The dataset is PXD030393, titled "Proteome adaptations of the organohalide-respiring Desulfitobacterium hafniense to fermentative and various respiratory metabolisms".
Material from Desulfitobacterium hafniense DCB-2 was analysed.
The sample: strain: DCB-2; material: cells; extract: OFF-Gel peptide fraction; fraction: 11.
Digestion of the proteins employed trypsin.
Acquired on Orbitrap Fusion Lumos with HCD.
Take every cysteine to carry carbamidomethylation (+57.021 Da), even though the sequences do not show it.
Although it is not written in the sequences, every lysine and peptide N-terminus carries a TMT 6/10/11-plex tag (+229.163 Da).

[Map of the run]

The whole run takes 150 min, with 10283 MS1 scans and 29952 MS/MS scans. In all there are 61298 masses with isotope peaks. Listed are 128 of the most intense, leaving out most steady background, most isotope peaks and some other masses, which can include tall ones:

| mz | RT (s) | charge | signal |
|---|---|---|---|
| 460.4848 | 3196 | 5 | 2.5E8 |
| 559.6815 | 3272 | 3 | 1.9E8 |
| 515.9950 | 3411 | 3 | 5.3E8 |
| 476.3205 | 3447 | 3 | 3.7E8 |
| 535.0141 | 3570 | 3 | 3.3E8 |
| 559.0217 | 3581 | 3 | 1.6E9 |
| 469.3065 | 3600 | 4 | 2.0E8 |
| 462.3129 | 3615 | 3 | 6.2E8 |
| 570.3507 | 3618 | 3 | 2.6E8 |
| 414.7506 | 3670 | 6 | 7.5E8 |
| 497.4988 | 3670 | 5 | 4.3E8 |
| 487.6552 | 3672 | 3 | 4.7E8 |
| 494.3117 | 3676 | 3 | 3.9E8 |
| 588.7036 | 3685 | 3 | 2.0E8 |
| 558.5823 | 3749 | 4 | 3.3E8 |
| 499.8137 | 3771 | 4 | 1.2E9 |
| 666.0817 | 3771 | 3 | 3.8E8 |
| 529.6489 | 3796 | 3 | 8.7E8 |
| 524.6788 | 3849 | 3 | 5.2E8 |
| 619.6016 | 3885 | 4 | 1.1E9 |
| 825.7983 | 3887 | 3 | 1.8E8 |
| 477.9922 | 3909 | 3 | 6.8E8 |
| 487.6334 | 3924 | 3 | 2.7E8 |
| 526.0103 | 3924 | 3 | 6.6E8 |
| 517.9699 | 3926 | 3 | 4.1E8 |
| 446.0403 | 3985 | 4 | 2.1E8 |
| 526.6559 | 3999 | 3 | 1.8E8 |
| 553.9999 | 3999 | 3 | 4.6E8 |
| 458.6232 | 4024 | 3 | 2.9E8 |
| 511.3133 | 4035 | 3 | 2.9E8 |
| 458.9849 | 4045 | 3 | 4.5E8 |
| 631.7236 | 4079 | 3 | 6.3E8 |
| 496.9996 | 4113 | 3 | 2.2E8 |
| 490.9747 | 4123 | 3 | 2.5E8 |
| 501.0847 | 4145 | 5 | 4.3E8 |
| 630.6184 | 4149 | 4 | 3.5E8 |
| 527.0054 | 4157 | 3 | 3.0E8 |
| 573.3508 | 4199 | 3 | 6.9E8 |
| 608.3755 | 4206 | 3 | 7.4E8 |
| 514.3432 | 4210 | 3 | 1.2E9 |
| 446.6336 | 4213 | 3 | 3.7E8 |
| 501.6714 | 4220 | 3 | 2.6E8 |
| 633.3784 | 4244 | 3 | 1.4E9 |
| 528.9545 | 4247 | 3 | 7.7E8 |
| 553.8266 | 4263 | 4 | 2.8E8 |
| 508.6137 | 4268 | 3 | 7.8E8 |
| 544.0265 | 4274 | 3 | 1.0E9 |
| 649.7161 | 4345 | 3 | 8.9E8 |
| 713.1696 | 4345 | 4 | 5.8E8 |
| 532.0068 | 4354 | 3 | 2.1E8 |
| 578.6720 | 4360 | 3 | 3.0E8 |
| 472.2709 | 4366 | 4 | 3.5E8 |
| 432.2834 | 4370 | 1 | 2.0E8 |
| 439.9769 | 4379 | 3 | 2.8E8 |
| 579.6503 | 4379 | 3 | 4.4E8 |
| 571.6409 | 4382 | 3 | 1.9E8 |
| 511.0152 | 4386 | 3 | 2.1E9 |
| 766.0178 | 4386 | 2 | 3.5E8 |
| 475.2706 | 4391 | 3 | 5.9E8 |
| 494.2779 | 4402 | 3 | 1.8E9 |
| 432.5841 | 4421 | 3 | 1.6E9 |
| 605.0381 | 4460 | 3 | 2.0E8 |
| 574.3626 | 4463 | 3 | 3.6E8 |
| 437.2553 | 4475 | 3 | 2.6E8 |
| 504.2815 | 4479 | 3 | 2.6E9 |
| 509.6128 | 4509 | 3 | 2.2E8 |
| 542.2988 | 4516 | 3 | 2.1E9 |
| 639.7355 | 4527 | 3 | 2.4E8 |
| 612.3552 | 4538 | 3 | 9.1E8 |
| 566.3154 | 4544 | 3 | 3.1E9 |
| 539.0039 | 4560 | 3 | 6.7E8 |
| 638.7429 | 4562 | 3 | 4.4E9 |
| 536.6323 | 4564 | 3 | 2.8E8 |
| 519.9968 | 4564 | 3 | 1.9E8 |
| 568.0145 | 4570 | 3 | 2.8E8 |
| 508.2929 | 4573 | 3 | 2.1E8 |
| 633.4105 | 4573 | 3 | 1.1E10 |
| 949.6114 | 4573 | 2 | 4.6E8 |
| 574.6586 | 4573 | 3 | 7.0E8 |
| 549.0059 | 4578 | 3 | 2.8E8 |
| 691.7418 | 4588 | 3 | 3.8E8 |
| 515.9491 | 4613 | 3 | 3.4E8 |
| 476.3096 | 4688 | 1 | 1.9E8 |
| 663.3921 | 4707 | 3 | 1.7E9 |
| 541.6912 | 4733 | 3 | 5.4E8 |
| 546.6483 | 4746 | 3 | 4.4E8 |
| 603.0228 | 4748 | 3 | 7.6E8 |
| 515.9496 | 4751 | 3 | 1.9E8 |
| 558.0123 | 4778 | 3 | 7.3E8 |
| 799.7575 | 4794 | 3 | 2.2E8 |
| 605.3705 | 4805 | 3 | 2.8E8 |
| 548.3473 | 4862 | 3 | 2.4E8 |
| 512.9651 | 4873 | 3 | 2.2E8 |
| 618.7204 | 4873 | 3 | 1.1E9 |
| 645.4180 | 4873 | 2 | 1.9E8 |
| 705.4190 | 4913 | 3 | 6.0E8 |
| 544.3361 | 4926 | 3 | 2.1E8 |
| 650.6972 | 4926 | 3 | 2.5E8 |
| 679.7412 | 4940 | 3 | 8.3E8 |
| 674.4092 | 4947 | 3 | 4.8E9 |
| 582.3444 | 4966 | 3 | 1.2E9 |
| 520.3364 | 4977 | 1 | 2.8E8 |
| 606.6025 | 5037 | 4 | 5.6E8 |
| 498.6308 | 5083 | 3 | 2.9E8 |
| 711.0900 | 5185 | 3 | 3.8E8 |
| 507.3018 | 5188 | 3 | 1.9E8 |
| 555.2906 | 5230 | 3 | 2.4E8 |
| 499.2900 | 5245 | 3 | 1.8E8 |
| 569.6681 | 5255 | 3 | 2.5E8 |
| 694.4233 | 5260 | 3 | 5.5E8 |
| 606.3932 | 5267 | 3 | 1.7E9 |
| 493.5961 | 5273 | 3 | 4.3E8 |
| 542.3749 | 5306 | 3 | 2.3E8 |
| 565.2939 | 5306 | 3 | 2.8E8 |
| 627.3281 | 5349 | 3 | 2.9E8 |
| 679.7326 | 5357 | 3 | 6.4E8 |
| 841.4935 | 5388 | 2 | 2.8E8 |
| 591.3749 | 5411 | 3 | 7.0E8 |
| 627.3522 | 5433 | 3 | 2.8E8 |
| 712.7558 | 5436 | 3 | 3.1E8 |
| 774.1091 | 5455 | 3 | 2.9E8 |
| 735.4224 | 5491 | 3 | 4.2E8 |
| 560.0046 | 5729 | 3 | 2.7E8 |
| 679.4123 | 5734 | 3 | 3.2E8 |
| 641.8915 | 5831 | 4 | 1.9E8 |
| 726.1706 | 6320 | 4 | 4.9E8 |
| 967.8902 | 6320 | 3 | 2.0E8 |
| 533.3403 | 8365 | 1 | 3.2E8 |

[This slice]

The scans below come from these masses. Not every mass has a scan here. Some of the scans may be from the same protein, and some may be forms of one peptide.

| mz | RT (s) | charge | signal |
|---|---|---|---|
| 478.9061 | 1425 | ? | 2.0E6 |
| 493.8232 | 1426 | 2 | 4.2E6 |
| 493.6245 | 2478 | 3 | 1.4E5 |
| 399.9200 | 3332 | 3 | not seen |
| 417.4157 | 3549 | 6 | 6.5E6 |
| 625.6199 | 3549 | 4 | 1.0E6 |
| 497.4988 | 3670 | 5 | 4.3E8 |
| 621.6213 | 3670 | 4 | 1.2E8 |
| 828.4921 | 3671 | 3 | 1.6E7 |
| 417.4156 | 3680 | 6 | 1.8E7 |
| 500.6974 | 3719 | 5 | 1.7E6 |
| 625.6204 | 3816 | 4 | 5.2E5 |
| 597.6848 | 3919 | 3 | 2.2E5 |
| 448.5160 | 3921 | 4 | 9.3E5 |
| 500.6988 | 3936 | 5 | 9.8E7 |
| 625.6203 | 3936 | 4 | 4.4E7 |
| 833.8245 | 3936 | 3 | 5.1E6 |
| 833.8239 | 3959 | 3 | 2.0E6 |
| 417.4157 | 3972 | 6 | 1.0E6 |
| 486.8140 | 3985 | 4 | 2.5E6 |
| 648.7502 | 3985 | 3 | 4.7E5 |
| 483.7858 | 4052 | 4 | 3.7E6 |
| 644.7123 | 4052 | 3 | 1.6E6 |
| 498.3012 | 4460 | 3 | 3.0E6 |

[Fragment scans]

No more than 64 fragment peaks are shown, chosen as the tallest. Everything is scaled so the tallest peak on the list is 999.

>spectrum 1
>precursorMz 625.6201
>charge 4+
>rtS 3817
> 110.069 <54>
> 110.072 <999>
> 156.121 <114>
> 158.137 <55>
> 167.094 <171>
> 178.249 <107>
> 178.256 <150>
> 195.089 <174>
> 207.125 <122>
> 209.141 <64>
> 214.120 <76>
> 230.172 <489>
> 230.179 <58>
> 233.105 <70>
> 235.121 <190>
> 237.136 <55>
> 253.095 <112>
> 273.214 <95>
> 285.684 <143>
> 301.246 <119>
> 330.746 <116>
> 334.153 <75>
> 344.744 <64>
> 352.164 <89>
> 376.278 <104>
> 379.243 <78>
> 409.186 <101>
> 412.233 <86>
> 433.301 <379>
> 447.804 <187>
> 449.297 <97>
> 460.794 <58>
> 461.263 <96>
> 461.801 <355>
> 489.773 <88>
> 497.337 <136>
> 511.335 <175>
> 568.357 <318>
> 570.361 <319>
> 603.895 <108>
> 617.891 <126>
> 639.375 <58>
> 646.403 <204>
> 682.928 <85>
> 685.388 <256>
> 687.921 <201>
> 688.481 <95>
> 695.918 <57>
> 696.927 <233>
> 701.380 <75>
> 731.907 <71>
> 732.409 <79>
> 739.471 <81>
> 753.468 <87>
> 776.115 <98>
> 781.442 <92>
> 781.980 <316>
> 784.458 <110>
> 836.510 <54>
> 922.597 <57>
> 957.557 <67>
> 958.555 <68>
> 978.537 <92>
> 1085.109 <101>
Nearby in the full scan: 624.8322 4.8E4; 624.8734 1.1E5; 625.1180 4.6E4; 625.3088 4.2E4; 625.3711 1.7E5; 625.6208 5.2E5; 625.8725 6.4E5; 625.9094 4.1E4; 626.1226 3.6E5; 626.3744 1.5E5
Possible sequences: unknown

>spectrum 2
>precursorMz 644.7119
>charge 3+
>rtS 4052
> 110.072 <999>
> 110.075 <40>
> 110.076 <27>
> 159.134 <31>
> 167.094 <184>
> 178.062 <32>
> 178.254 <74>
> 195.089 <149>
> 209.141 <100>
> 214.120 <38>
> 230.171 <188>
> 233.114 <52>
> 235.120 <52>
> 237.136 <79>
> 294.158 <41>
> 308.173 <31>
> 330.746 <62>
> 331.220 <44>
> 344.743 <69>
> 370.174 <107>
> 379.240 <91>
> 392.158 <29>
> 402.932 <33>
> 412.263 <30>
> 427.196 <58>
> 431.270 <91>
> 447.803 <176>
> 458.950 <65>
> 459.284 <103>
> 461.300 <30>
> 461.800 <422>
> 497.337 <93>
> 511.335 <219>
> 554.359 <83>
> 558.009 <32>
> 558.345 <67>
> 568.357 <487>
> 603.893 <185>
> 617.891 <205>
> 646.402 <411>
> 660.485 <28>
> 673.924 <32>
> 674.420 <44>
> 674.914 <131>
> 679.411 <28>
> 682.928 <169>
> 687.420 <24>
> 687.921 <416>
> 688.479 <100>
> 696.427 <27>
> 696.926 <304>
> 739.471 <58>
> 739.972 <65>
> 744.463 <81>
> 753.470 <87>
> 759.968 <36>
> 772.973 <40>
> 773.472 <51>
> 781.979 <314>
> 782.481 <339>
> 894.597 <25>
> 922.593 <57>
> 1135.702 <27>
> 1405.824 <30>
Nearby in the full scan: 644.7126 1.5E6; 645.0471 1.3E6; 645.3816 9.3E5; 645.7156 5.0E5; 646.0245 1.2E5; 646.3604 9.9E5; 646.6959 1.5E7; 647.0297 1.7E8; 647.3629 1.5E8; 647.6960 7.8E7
Possible sequences:
- TKPHVNVGTIGHVD [confident]
Source protein: Elongation factor Tu (tuf, B8G1W4)
Peak identities: 110.072 -> Imm-H | 167.094 -> internal-GH-CO | 195.089 -> internal-GH | 209.141 -> internal-HV-CO | 214.120 -> internal-VN | 230.171 -> whole tag | 233.114 -> y2 | 235.120 -> internal-PH | 237.136 -> internal-HV | 294.158 -> internal-GHV | 308.173 -> internal-IGH | 331.220 -> b1 | 344.743 -> b2 2+ | 370.174 -> y3 | 427.196 -> y4 | 461.800 -> b4 2+ | 511.335 -> b5 2+ | 568.357 -> b6 2+ | 617.891 -> b7 2+ | 646.402 -> b8 2+ | 660.485 -> a2 | 687.921 -> b9-H2O 2+ | 688.479 -> b2 | 696.926 -> b9 2+ | 744.463 -> b10-H2O 2+ | 753.470 -> b10 2+ | 772.973 -> b11-H2O 2+ | 773.472 -> b11-NH3 2+ | 781.979 -> b11 2+ | 782.481 -> b11 2+ isotope | 894.597 -> a4 | 922.593 -> b4 | 1135.702 -> b6

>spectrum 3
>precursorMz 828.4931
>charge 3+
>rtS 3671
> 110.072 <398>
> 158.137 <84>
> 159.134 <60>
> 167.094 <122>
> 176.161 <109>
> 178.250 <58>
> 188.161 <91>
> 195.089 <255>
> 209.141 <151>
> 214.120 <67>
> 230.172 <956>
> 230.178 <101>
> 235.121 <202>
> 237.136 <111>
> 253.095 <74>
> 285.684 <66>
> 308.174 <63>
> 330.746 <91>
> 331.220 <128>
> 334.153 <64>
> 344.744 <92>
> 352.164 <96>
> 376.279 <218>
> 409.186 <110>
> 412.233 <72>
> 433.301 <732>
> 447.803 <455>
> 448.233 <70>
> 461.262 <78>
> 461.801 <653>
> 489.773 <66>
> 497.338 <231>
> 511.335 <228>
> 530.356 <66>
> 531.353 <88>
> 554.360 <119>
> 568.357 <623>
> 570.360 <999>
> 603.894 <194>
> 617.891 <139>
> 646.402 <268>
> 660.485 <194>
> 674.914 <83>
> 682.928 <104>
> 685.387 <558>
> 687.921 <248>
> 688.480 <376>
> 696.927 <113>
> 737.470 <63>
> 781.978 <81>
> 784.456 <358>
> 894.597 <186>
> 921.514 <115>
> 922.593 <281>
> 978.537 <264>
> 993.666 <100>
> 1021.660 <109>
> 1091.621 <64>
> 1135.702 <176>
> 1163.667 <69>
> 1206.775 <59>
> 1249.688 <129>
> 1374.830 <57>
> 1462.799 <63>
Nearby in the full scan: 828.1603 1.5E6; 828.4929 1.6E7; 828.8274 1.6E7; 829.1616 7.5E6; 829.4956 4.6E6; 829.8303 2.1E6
Relative to scan 2, the neutral mass is about 551.34 Da heavier. Shared peaks include scan 2's b4 2+, b5 2+, b6, b6 2+, b7 2+, b8 2+, b9 2+ and b11 2+. Shifted by that mass: scan 2's y2 to 784.456 (y5 here), y3 to 921.514 (y6 here), y4 to 978.537 (y7 here).
Possible sequences:
- TKPHVNVGTIGHVDHGK [confident]
Source protein: Elongation factor Tu (tuf, B8G1W4)
Peak identities: 110.072 -> Imm-H | 167.094 -> internal-GH-CO | 195.089 -> internal-GH | 209.141 -> internal-HV-CO | 214.120 -> internal-VN | 230.172 -> whole tag | 235.121 -> internal-PH | 237.136 -> internal-HV | 253.095 -> internal-DH | 285.684 -> y3 2+ | 308.174 -> internal-IGH | 331.220 -> b1 | 344.744 -> b2 2+ | 352.164 -> internal-HVD | 376.279 -> y1 | 409.186 -> internal-GHVD | 433.301 -> y2 | 448.233 -> internal-PHVN | 461.262 -> y6 2+ | 461.801 -> b4 2+ | 489.773 -> y7 2+ | 511.335 -> b5 2+ | 568.357 -> b6 2+ | 570.360 -> y3 | 617.891 -> b7 2+ | 646.402 -> b8 2+ | 660.485 -> a2 | 685.387 -> y4 | 687.921 -> b9-H2O 2+ | 688.480 -> b2 | 696.927 -> b9 2+ | 781.978 -> b11 2+ | 784.456 -> y5 | 894.597 -> a4 | 921.514 -> y6 | 922.593 -> b4 | 978.537 -> y7 | 993.666 -> a5 | 1021.660 -> b5 | 1091.621 -> y8 | 1135.702 -> b6 | 1249.688 -> y10 | 1374.830 -> b9-H2O | 1462.799 -> y12

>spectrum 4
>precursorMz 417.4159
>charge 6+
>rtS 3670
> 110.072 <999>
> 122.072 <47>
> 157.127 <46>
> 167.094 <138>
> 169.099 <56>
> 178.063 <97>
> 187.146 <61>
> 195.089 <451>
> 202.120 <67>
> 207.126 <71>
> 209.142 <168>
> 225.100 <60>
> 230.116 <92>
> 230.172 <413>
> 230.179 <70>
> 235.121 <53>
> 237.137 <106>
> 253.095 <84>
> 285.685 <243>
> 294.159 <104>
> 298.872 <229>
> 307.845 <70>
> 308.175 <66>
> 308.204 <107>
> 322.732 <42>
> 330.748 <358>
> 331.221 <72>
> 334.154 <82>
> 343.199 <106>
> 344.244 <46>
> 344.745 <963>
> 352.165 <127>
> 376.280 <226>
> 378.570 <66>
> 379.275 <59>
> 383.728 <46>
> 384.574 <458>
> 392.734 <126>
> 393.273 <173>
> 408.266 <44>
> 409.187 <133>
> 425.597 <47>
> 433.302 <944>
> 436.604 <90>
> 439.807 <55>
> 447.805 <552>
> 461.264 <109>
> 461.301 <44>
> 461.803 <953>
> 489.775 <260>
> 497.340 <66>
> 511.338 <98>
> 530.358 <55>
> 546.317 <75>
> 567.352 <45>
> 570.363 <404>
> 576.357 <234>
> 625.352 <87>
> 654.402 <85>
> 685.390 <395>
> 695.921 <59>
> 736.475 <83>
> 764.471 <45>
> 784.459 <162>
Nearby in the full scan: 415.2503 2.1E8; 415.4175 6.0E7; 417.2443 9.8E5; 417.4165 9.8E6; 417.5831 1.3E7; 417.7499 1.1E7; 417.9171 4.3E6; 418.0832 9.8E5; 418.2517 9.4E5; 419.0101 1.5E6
Possible sequences: no peptide assigned

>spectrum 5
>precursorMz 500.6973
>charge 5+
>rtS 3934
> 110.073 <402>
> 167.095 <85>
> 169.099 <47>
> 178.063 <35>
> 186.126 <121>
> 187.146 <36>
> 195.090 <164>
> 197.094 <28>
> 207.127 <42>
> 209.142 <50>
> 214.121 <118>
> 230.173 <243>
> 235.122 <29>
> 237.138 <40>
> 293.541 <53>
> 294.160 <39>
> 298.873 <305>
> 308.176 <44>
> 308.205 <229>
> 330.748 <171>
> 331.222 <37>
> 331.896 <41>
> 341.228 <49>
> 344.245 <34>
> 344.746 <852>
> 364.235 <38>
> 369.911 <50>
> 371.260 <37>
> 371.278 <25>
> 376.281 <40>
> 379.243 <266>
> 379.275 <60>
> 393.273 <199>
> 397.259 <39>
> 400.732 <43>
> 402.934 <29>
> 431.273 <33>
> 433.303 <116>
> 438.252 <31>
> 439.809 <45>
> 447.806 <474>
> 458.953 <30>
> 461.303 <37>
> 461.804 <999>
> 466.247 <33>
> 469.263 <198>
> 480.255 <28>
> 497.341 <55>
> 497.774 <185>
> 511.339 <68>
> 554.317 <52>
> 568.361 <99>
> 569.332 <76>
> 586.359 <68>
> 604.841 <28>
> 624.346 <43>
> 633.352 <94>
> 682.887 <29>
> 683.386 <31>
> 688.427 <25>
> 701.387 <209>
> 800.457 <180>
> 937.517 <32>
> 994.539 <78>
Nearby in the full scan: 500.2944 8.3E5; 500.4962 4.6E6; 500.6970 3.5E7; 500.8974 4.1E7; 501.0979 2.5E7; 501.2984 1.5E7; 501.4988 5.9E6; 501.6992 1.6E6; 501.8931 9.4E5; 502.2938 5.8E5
Relative to scan 3, the neutral mass is about 15.99 Da heavier. The peaks in common include scan 3's b1, b2 2+, b4 2+, b5 2+, b6 2+, y1 and y2. Shifted by that mass, divided by the ion's charge: scan 3's y3 to 586.359, y4 to 701.387, y5 to 800.457, y6 to 937.517, y6 2+ to 469.263.
Possible sequences:
- TKPHVNVGTIGHVDH(ox)GK [fairly confident]
Source protein: Elongation factor Tu (tuf, B8G1W4)
Peak identities: 110.073 -> Imm-H | 167.095 -> internal-GH-CO | 186.126 -> internal-VN-CO | 195.090 -> internal-GH | 207.127 -> internal-PH-CO | 209.142 -> internal-HV-CO | 214.121 -> internal-VN | 230.173 -> whole tag | 235.122 -> internal-PH | 237.138 -> internal-HV | 294.160 -> internal-GHV | 308.176 -> internal-IGH | 308.205 -> b4 3+ | 331.222 -> b1 | 341.228 -> b5 3+ | 344.746 -> b2 2+ | 376.281 -> y1 | 379.243 -> b6 3+ | 393.273 -> b3 2+ | 400.732 -> y5 2+ | 431.273 -> b8 3+ | 433.303 -> y2 | 461.804 -> b4 2+ | 469.263 -> y6 2+ | 497.774 -> y7 2+ | 511.339 -> b5 2+ | 554.317 -> y8 2+ | 568.361 -> b6 2+ | 569.332 -> y3-NH3 | 586.359 -> y3 | 604.841 -> y9 2+ | 624.346 -> y10-H2O 2+ | 633.352 -> y10 2+ | 682.887 -> y11 2+ | 683.386 -> y11 2+ isotope | 701.387 -> y4 | 800.457 -> y5 | 937.517 -> y6 | 994.539 -> y7

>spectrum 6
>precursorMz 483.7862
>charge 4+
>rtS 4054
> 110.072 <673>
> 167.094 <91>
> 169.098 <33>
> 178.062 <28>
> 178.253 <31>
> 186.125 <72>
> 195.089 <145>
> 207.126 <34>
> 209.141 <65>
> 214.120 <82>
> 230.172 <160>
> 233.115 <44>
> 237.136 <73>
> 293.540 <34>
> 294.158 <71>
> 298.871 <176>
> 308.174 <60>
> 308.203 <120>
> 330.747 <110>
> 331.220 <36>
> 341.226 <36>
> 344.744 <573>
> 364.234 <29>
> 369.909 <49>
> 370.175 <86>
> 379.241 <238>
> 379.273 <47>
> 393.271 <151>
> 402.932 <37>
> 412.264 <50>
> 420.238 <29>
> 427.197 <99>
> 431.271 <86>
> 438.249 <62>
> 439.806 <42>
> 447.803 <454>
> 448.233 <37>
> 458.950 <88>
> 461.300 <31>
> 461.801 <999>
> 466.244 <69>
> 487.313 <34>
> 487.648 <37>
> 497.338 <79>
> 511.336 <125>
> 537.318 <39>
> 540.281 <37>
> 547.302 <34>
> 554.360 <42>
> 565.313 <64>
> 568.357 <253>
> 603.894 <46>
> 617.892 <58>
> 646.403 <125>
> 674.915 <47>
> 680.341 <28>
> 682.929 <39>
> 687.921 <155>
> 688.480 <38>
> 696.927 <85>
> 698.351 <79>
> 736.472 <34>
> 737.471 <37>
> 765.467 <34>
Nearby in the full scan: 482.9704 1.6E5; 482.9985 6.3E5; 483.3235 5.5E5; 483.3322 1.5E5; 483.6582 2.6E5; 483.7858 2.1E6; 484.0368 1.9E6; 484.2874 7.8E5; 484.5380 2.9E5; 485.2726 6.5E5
Same neutral mass as scan 2, in a different charge state and at about the same time. The peaks in common include that scan's b5 2+, b6 2+, b7 2+, b8 2+, b9 2+, y2, y3 and y4.
Possible sequences:
- TKPHVNVGTIGHVD [confident]
Source protein: Elongation factor Tu (tuf, B8G1W4)
Peak identities: 110.072 -> Imm-H | 167.094 -> internal-GH-CO | 186.125 -> internal-VN-CO | 195.089 -> internal-GH | 209.141 -> internal-HV-CO | 214.120 -> internal-VN | 230.172 -> whole tag | 233.115 -> y2 | 237.136 -> internal-HV | 294.158 -> internal-GHV | 308.174 -> internal-IGH | 308.203 -> b4 3+ | 331.220 -> b1 | 341.226 -> b5 3+ | 344.744 -> b2 2+ | 370.175 -> y3 | 379.241 -> b6 3+ | 393.271 -> b3 2+ | 412.264 -> b7 3+ | 427.197 -> y4 | 431.271 -> b8 3+ | 448.233 -> internal-PHVN | 461.801 -> b4 2+ | 511.336 -> b5 2+ | 540.281 -> y5 | 547.302 -> internal-PHVNV | 568.357 -> b6 2+ | 617.892 -> b7 2+ | 646.403 -> b8 2+ | 680.341 -> y7-H2O | 687.921 -> b9-H2O 2+ | 688.480 -> b2 | 696.927 -> b9 2+ | 698.351 -> y7

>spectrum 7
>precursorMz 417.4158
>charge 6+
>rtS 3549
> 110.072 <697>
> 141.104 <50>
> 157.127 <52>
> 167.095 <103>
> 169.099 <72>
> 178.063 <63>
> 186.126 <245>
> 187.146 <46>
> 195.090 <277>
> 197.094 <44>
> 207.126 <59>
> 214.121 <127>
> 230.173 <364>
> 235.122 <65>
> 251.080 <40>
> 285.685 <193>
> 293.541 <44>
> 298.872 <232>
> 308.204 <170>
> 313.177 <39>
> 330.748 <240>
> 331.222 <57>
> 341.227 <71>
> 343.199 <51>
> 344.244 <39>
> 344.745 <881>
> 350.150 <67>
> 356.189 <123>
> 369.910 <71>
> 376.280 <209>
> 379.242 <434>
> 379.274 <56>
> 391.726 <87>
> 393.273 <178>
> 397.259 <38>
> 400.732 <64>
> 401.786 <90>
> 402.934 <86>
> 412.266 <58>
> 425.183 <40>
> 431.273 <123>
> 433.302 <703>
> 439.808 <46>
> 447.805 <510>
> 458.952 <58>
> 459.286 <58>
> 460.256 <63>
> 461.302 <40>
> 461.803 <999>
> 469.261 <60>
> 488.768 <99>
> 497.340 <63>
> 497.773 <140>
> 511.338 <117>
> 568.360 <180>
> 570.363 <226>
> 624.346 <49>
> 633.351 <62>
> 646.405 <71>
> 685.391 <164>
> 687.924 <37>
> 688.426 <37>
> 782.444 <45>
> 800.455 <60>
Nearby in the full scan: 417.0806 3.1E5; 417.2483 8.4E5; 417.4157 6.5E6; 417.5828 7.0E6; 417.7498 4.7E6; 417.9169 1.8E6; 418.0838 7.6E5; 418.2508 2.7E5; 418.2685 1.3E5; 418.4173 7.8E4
Possible sequences: unknown

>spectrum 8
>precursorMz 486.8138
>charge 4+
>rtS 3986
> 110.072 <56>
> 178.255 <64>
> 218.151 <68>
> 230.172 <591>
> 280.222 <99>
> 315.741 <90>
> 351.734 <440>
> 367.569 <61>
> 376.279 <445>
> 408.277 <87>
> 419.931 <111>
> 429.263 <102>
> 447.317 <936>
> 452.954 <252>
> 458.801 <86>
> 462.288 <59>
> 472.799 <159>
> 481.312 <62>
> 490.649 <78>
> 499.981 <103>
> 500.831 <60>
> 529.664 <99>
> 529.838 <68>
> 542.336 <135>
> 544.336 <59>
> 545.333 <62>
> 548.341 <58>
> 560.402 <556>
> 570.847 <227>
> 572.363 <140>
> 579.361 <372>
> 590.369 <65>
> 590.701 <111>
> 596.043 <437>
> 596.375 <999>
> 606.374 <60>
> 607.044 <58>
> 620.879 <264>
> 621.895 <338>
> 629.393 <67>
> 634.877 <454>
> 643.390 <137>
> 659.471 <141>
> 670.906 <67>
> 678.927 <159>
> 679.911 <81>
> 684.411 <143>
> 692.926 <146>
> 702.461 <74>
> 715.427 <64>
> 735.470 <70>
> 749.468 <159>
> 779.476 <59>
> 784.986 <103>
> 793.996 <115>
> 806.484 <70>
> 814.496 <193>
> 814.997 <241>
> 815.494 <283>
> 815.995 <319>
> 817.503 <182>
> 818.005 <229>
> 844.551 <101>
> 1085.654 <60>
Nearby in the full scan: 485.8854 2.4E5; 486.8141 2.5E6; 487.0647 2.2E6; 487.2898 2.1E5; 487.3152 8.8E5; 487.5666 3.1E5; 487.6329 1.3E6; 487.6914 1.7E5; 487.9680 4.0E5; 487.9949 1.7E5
Possible sequences:
- KDIERGQVLAK [confident]
Source protein: Elongation factor Tu (tuf, B8G1W4)
Peak identities: 230.172 -> whole tag | 351.734 -> b2 2+ | 367.569 -> b5 3+ | 376.279 -> y1 | 408.277 -> b3 2+ | 429.263 -> b7 3+ | 447.317 -> y2 | 462.288 -> b8 3+ | 472.799 -> b4 2+ | 499.981 -> b9 3+ | 500.831 -> y7 2+ | 542.336 -> b5-NH3 2+ | 560.402 -> y3 | 570.847 -> b6-NH3 2+ | 579.361 -> b6 2+ | 621.895 -> y9 2+ | 634.877 -> b7-NH3 2+ | 643.390 -> b7 2+ | 659.471 -> y4 | 684.411 -> b8-NH3 2+ | 692.926 -> b8 2+ | 702.461 -> b2 | 749.468 -> b9 2+ | 784.986 -> b10 2+ | 844.551 -> y6

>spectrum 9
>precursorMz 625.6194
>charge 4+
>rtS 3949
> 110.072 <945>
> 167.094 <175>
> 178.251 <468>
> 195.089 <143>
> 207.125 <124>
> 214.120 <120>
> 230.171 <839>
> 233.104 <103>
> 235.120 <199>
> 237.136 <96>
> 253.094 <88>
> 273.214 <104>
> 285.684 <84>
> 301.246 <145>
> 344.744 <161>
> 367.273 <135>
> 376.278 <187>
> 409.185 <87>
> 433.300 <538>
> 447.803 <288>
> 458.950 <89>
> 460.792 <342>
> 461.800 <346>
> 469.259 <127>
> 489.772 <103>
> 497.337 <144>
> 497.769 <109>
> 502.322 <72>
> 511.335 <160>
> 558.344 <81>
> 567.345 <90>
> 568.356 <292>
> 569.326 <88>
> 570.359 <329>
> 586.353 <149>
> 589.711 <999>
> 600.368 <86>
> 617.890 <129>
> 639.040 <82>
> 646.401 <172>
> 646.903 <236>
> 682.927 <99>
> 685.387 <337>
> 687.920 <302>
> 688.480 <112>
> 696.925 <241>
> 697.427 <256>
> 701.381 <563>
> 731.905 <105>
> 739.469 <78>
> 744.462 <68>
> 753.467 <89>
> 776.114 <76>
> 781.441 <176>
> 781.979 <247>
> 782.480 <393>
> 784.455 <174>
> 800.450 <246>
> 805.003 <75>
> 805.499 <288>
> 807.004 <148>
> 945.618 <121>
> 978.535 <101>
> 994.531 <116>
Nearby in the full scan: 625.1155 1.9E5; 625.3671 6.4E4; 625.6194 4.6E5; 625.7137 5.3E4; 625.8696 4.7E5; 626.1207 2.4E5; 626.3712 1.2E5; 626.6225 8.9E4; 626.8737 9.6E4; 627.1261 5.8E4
Possible sequences: unknown

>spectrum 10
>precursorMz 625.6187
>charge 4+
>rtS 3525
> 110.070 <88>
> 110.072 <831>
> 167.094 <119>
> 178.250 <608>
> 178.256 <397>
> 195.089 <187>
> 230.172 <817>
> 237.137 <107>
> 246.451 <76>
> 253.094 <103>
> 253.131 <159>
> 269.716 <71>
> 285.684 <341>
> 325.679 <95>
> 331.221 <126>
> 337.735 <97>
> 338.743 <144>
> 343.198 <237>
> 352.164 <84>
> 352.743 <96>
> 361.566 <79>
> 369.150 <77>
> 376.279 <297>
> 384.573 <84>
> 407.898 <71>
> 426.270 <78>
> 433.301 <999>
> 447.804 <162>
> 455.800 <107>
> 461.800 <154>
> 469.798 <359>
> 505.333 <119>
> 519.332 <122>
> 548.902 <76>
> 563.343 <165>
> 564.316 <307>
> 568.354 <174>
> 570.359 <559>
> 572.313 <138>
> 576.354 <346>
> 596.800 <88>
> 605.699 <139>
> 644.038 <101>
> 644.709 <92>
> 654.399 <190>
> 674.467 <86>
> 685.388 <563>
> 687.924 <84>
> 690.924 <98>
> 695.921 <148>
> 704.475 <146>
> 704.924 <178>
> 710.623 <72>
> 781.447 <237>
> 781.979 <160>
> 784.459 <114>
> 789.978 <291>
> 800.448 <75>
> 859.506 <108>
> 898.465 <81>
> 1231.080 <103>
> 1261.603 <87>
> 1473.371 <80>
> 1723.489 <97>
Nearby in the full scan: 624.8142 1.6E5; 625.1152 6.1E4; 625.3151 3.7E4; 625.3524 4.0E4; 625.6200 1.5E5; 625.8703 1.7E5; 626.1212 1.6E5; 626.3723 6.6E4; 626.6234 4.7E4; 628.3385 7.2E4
Possible sequences:
- TKP(ox)HVNVGTIGHVDHGK [doubtful]
- TKPH(ox)VNVGTIGHVDHGK [doubtful]
Same sequence; the site is what is uncertain.
Source protein: Elongation factor Tu (tuf, B8G1W4), if the peptide is right
Peak identities, taking the likeliest candidate: 110.072 -> Imm-H | 167.094 -> internal-GH-CO | 195.089 -> internal-GH | 230.172 -> whole tag | 237.137 -> internal-HV | 253.094 -> internal-DH | 285.684 -> y3 2+ | 331.221 -> b1 | 343.198 -> y4 2+ | 352.164 -> internal-HVD | 376.279 -> y1 | 384.573 -> b6 3+ | 433.301 -> y2 | 469.798 -> b4 2+ | 519.332 -> b5 2+ | 570.359 -> y3 | 576.354 -> b6 2+ | 605.699 -> b13 3+ | 644.038 -> b14 3+ | 654.399 -> b8 2+ | 685.388 -> y4 | 695.921 -> b9-H2O 2+ | 704.924 -> b9 2+ | 781.447 -> y13 2+ | 784.459 -> y5 | 789.978 -> b11 2+

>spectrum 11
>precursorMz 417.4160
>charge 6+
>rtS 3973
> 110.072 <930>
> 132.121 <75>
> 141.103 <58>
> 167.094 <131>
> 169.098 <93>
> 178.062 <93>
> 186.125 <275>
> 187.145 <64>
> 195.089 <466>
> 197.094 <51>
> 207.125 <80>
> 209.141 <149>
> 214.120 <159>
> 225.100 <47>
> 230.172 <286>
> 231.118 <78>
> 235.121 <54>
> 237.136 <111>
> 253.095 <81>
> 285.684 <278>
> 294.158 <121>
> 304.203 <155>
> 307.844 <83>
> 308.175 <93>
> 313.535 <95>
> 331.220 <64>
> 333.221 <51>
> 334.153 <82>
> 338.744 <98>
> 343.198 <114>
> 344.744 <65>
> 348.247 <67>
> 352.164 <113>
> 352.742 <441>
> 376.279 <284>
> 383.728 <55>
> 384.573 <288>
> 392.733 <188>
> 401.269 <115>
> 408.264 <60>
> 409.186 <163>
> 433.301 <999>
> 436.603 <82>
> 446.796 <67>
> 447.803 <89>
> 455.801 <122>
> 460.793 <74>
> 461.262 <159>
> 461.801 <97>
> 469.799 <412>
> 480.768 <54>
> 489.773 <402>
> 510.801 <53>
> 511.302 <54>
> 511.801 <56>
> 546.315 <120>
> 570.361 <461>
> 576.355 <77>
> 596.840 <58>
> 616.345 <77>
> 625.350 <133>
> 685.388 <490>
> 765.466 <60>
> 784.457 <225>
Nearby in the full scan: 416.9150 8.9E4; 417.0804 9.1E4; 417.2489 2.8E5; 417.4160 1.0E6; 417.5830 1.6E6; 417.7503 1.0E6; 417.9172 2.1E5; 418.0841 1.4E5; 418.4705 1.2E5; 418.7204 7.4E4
The same neutral mass as scan 5, in a different charge state. A modification may sit on another residue here, which would move the fragments between the two sites. The peaks in common include that scan's b1, b2 2+, y1 and y2.
Possible sequences:
- TKP(ox)HVNVGTIGHVDHGK [leaning]
- TKPH(ox)VNVGTIGHVDHGK [doubtful]
Same sequence; the site is what is uncertain.
Source protein: Elongation factor Tu (tuf, B8G1W4), if the peptide is right
Peak identities, taking the likeliest candidate: 110.072 -> Imm-H | 167.094 -> internal-GH-CO | 186.125 -> internal-VN-CO | 195.089 -> internal-GH | 209.141 -> internal-HV-CO | 214.120 -> internal-VN | 225.100 -> internal-DH-CO | 230.172 -> whole tag | 237.136 -> internal-HV | 253.095 -> internal-DH | 285.684 -> y3 2+ | 294.158 -> internal-GHV | 307.844 -> y6 3+ | 308.175 -> internal-IGH | 313.535 -> b4 3+ | 331.220 -> b1 | 343.198 -> y4 2+ | 344.744 -> b2 2+ | 352.164 -> internal-HVD | 376.279 -> y1 | 383.728 -> y5-H2O 2+ | 384.573 -> b6 3+ | 392.733 -> y5 2+ | 401.269 -> b3 2+ | 409.186 -> internal-GHVD | 433.301 -> y2 | 436.603 -> b8 3+ | 460.793 -> b4-H2O 2+ | 461.262 -> y6 2+ | 469.799 -> b4 2+ | 480.768 -> y7-H2O 2+ | 489.773 -> y7 2+ | 546.315 -> y8 2+ | 570.361 -> y3 | 576.355 -> b6 2+ | 596.840 -> y9 2+ | 616.345 -> y10-H2O 2+ | 625.350 -> y10 2+ | 685.388 -> y4 | 784.457 -> y5

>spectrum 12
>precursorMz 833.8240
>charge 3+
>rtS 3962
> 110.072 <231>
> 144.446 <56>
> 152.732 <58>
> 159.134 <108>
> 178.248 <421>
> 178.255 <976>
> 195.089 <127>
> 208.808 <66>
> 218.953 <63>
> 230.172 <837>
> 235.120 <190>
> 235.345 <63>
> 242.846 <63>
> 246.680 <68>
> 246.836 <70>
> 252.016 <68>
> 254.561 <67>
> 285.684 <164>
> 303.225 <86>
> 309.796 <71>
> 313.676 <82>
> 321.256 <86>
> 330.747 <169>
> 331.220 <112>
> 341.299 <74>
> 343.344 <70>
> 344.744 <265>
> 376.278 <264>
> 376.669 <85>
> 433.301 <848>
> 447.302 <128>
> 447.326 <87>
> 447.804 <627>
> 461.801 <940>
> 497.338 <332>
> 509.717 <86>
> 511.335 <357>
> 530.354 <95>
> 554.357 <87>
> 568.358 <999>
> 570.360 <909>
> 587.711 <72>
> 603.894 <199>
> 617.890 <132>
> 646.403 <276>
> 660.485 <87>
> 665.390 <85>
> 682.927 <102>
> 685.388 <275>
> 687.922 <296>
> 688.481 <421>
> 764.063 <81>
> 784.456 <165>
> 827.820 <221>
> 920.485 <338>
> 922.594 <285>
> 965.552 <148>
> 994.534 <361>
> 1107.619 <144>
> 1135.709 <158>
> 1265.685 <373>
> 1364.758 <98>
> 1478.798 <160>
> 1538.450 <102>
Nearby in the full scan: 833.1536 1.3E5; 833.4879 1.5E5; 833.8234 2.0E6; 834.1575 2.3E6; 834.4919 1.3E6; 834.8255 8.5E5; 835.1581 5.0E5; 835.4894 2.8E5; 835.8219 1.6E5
Same neutral mass as scan 5, at another charge and at about the same time. A modification may sit on another residue here, which would move the fragments between the two sites. Recurring here: scan 5's b1, b2 2+, b4 2+, b5 2+, b6 2+, y1, y2 and y7.
Possible sequences:
- TKPHVNVGTIGH(ox)VDHGK [leaning]
Source protein: Elongation factor Tu (tuf, B8G1W4), if the peptide is right
Peak identities: 110.072 -> Imm-H | 195.089 -> internal-HG | 230.172 -> whole tag | 235.120 -> internal-PH | 285.684 -> y3 2+ | 303.225 -> a1 | 331.220 -> b1 | 344.744 -> b2 2+ | 376.278 -> y1 | 433.301 -> y2 | 461.801 -> b4 2+ | 511.335 -> b5 2+ | 568.358 -> b6 2+ | 570.360 -> y3 | 617.890 -> b7 2+ | 646.403 -> b8 2+ | 660.485 -> a2 | 685.388 -> y4 | 687.922 -> b9-H2O 2+ | 688.481 -> b2 | 784.456 -> y5 | 827.820 -> parent-H2O 3+ | 920.485 -> y6-NH3 | 922.594 -> b4 | 965.552 -> b14 2+ | 994.534 -> y7 | 1107.619 -> y8 | 1135.709 -> b6 | 1265.685 -> y10 | 1364.758 -> y11 | 1478.798 -> y12

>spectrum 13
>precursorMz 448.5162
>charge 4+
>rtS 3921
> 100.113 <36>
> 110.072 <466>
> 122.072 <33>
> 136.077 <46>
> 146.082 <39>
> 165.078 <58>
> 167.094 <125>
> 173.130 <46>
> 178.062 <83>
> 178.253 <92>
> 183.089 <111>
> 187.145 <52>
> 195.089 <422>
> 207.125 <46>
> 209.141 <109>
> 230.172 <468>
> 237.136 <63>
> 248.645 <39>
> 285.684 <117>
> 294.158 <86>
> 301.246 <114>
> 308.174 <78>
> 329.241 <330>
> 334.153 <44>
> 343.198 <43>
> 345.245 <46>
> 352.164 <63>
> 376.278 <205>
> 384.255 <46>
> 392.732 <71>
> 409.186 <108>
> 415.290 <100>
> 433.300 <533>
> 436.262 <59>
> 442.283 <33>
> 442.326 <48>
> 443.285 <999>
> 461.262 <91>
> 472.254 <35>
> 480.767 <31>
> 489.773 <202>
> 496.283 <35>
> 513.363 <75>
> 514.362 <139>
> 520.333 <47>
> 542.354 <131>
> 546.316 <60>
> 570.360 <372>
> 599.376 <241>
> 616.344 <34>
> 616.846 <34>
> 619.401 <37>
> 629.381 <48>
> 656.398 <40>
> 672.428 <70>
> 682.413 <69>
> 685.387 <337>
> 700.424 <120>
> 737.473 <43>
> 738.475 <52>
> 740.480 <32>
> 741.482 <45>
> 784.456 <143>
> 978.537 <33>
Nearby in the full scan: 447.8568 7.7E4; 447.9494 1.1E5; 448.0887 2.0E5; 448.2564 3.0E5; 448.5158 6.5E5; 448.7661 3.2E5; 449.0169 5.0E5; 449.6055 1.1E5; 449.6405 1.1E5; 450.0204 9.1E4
Relative to scan 3, the neutral mass is about 692.42 Da lighter. Recurring here: that scan's y2, y3, y3 2+, y4, y5, y6 2+, y7 and y7 2+. Shifted by that mass: that scan's b5 to 329.241 (b1 here), b6 to 443.285 (b2 here).
Possible sequences:
- VNVGTIGHVDHGK [confident]
Source protein: Elongation factor Tu (tuf, B8G1W4)
Peak identities: 110.072 -> Imm-H | 167.094 -> internal-GH-CO | 195.089 -> internal-GH | 209.141 -> internal-HV-CO | 230.172 -> whole tag | 237.136 -> internal-HV | 285.684 -> y3 2+ | 294.158 -> internal-GHV | 301.246 -> a1 | 308.174 -> internal-IGH | 329.241 -> b1 | 343.198 -> y4 2+ | 352.164 -> internal-HVD | 376.278 -> y1 | 392.732 -> y5 2+ | 409.186 -> internal-GHVD | 415.290 -> a2 | 433.300 -> y2 | 443.285 -> b2 | 461.262 -> y6 2+ | 480.767 -> y7-H2O 2+ | 489.773 -> y7 2+ | 514.362 -> a3 | 542.354 -> b3 | 546.316 -> y8 2+ | 570.360 -> y3 | 599.376 -> b4 | 616.344 -> y10-H2O 2+ | 616.846 -> y10-H2O 2+ isotope | 672.428 -> a5 | 682.413 -> b5-H2O | 685.387 -> y4 | 700.424 -> b5 | 784.456 -> y5 | 978.537 -> y7

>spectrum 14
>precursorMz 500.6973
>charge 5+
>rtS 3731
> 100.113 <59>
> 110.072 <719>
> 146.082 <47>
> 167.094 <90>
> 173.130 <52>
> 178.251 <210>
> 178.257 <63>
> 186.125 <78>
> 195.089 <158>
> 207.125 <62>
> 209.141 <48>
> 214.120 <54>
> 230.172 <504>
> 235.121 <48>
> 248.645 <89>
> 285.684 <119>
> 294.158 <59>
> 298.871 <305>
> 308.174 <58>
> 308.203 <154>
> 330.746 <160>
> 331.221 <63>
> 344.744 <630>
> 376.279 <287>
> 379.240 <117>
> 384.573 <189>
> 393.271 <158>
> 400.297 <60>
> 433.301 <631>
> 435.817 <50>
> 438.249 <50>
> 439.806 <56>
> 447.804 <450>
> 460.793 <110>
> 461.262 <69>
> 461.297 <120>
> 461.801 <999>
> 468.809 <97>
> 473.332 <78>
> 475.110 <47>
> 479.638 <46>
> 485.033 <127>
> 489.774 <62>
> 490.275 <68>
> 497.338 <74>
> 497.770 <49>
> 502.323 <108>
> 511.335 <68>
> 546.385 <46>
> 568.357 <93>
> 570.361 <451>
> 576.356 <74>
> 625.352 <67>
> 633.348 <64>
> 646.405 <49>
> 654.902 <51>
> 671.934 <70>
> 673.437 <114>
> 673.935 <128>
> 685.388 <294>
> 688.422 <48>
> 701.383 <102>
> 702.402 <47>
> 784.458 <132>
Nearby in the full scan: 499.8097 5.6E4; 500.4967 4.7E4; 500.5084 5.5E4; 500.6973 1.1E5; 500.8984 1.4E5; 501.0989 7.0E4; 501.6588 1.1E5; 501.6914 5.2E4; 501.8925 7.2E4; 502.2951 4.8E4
The same precursor as scan 5, but 3 min earlier. A modification may sit on another residue here, which would move the fragments between the two sites. The peaks in common include scan 5's b4 3+, b5 2+, b6 2+, b6 3+, y1, y2, y7 2+ and y10 2+.
Possible sequences:
- TKPHVNVGTIGH(ox)VDHGK [tentative]
Source protein: Elongation factor Tu (tuf, B8G1W4), if the peptide is right
Peak identities: 110.072 -> Imm-H | 167.094 -> internal-HG-CO | 186.125 -> internal-VN-CO | 195.089 -> internal-HG | 207.125 -> internal-PH-CO | 214.120 -> internal-VN | 230.172 -> whole tag | 235.121 -> internal-PH | 285.684 -> y3 2+ | 308.203 -> b4 3+ | 331.221 -> b1 | 344.744 -> b2 2+ | 376.279 -> y1 | 379.240 -> b6 3+ | 393.271 -> b3 2+ | 433.301 -> y2 | 461.801 -> b4 2+ | 497.770 -> y7 2+ | 511.335 -> b5 2+ | 568.357 -> b6 2+ | 570.361 -> y3 | 633.348 -> y10 2+ | 646.405 -> b8 2+ | 685.388 -> y4 | 784.458 -> y5

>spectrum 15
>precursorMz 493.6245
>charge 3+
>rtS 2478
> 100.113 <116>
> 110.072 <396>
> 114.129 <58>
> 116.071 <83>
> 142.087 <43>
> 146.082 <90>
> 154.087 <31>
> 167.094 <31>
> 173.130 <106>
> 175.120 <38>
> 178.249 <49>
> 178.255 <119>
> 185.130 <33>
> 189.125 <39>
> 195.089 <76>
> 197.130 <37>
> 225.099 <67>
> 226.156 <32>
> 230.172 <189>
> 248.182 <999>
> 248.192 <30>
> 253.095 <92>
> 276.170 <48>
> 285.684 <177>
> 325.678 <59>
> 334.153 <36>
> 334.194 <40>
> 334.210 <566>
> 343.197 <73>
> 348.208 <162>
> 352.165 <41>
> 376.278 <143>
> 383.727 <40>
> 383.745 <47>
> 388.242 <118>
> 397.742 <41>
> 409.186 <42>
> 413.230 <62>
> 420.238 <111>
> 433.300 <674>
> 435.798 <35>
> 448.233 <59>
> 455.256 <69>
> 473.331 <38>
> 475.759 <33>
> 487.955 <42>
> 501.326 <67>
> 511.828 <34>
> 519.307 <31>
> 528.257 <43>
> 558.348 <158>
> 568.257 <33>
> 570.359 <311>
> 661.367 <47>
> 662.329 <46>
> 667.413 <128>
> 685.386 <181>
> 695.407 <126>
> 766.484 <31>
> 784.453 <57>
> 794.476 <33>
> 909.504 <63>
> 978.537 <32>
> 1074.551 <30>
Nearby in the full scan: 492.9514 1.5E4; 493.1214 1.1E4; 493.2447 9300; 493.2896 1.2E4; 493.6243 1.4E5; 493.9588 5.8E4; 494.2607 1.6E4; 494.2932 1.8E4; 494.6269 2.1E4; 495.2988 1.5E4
Against scan 13, the neutral mass is about 312.18 Da lighter. Shared peaks include scan 13's y1, y2, y3, y3 2+, y4, y4 2+, y5 and y7. Shifted by that mass: scan 13's b5 to 388.242 (b2 here).
Possible sequences:
- GTIGHVDHGK [confident]
Source protein: Elongation factor Tu (tuf, B8G1W4)
Peak identities: 110.072 -> Imm-H | 167.094 -> internal-GH-CO | 195.089 -> internal-GH | 225.099 -> internal-DH-CO | 230.172 -> whole tag | 253.095 -> internal-DH | 285.684 -> y3 2+ | 334.194 -> y4-H2O 2+ | 343.197 -> y4 2+ | 348.208 -> b5 2+ | 352.165 -> internal-HVD | 376.278 -> y1 | 383.727 -> y5-H2O 2+ | 388.242 -> b2 | 397.742 -> b6 2+ | 409.186 -> internal-GHVD | 433.300 -> y2 | 455.256 -> b7 2+ | 473.331 -> a3 | 501.326 -> b3 | 558.348 -> b4 | 570.359 -> y3 | 667.413 -> a5 | 685.386 -> y4 | 695.407 -> b5 | 766.484 -> a6 | 784.453 -> y5 | 794.476 -> b6 | 909.504 -> b7 | 978.537 -> y7

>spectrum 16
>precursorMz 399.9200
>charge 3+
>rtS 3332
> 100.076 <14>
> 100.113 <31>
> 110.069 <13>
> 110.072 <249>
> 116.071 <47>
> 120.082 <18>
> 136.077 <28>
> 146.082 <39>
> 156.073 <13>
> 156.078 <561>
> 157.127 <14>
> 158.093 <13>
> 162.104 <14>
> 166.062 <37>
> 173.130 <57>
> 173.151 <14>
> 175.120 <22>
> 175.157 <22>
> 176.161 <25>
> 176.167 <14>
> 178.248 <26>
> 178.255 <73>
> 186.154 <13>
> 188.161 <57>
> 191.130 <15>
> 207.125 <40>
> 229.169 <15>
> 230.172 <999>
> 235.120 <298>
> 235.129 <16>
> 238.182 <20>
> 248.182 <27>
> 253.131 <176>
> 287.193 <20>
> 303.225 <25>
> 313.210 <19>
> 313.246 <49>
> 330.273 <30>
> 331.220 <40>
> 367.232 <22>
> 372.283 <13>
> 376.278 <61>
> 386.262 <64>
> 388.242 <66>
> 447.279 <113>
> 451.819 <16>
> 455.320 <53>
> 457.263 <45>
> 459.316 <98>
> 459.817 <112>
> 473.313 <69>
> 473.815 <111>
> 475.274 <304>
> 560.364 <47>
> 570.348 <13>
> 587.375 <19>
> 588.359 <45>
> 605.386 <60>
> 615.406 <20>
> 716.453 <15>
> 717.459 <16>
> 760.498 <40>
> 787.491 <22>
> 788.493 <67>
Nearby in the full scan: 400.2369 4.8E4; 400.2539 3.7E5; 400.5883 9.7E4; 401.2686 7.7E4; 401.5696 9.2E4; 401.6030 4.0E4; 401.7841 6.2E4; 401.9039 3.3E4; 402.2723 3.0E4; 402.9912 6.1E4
Possible sequences:
- TGSIKPH [confident]
Source protein: Elongation factor Tu (tuf, B8G1W4)
Peak identities: 110.072 -> Imm-H | 156.078 -> y1 | 230.172 -> whole tag | 235.120 -> y2-H2O | 253.131 -> y2 | 303.225 -> a1 | 331.220 -> b1 | 388.242 -> b2 | 447.279 -> a3 | 457.263 -> b3-H2O | 473.313 -> b5 2+ | 475.274 -> b3 | 560.364 -> a4 | 570.348 -> b4-H2O | 588.359 -> b4 | 615.406 -> internal-GSIK

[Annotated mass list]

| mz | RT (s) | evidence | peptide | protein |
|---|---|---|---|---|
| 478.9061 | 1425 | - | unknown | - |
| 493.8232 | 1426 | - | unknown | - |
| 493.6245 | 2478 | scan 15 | GTIGHVDHGK | tuf |
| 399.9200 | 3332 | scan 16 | TGSIKPH | tuf |
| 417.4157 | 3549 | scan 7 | unknown | - |
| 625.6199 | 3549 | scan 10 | TKP(ox)HVNVGTIGHVDHGK (only a guess) | tuf, if the peptide is right |
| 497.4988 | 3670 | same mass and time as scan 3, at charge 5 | TKPHVNVGTIGHVDHGK | tuf |
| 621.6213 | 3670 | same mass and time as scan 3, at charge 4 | TKPHVNVGTIGHVDHGK | tuf |
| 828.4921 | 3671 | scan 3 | TKPHVNVGTIGHVDHGK | tuf |
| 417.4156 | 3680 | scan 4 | unknown | - |
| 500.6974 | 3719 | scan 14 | TKPHVNVGTIGH(ox)VDHGK (uncertain) | tuf, if the peptide is right |
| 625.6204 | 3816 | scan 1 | unknown | - |
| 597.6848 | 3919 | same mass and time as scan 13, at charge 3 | VNVGTIGHVDHGK | tuf |
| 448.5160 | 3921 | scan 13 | VNVGTIGHVDHGK | tuf |
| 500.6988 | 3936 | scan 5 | TKPHVNVGTIGHVDH(ox)GK | tuf |
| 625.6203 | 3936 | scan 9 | unknown | - |
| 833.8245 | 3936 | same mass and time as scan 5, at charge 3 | TKPHVNVGTIGHVDH(ox)GK | tuf |
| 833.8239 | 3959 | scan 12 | TKPHVNVGTIGH(ox)VDHGK (uncertain) | tuf, if the peptide is right |
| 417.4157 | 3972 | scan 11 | TKP(ox)HVNVGTIGHVDHGK (uncertain) | tuf, if the peptide is right |
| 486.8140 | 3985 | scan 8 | KDIERGQVLAK | tuf |
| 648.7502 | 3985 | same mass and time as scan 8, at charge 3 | KDIERGQVLAK | tuf |
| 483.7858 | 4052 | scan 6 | TKPHVNVGTIGHVD | tuf |
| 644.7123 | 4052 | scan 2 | TKPHVNVGTIGHVD | tuf |
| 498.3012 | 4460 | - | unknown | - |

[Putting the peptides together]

- Scans 2, 3, 5, 6, 8, 13, 15 and 16: 6 peptides of Elongation factor Tu (tuf, B8G1W4). These scans cover residues 9-25 and 291-308 of its 400 residues. Scans 10, 11, 12 and 14 may belong here too.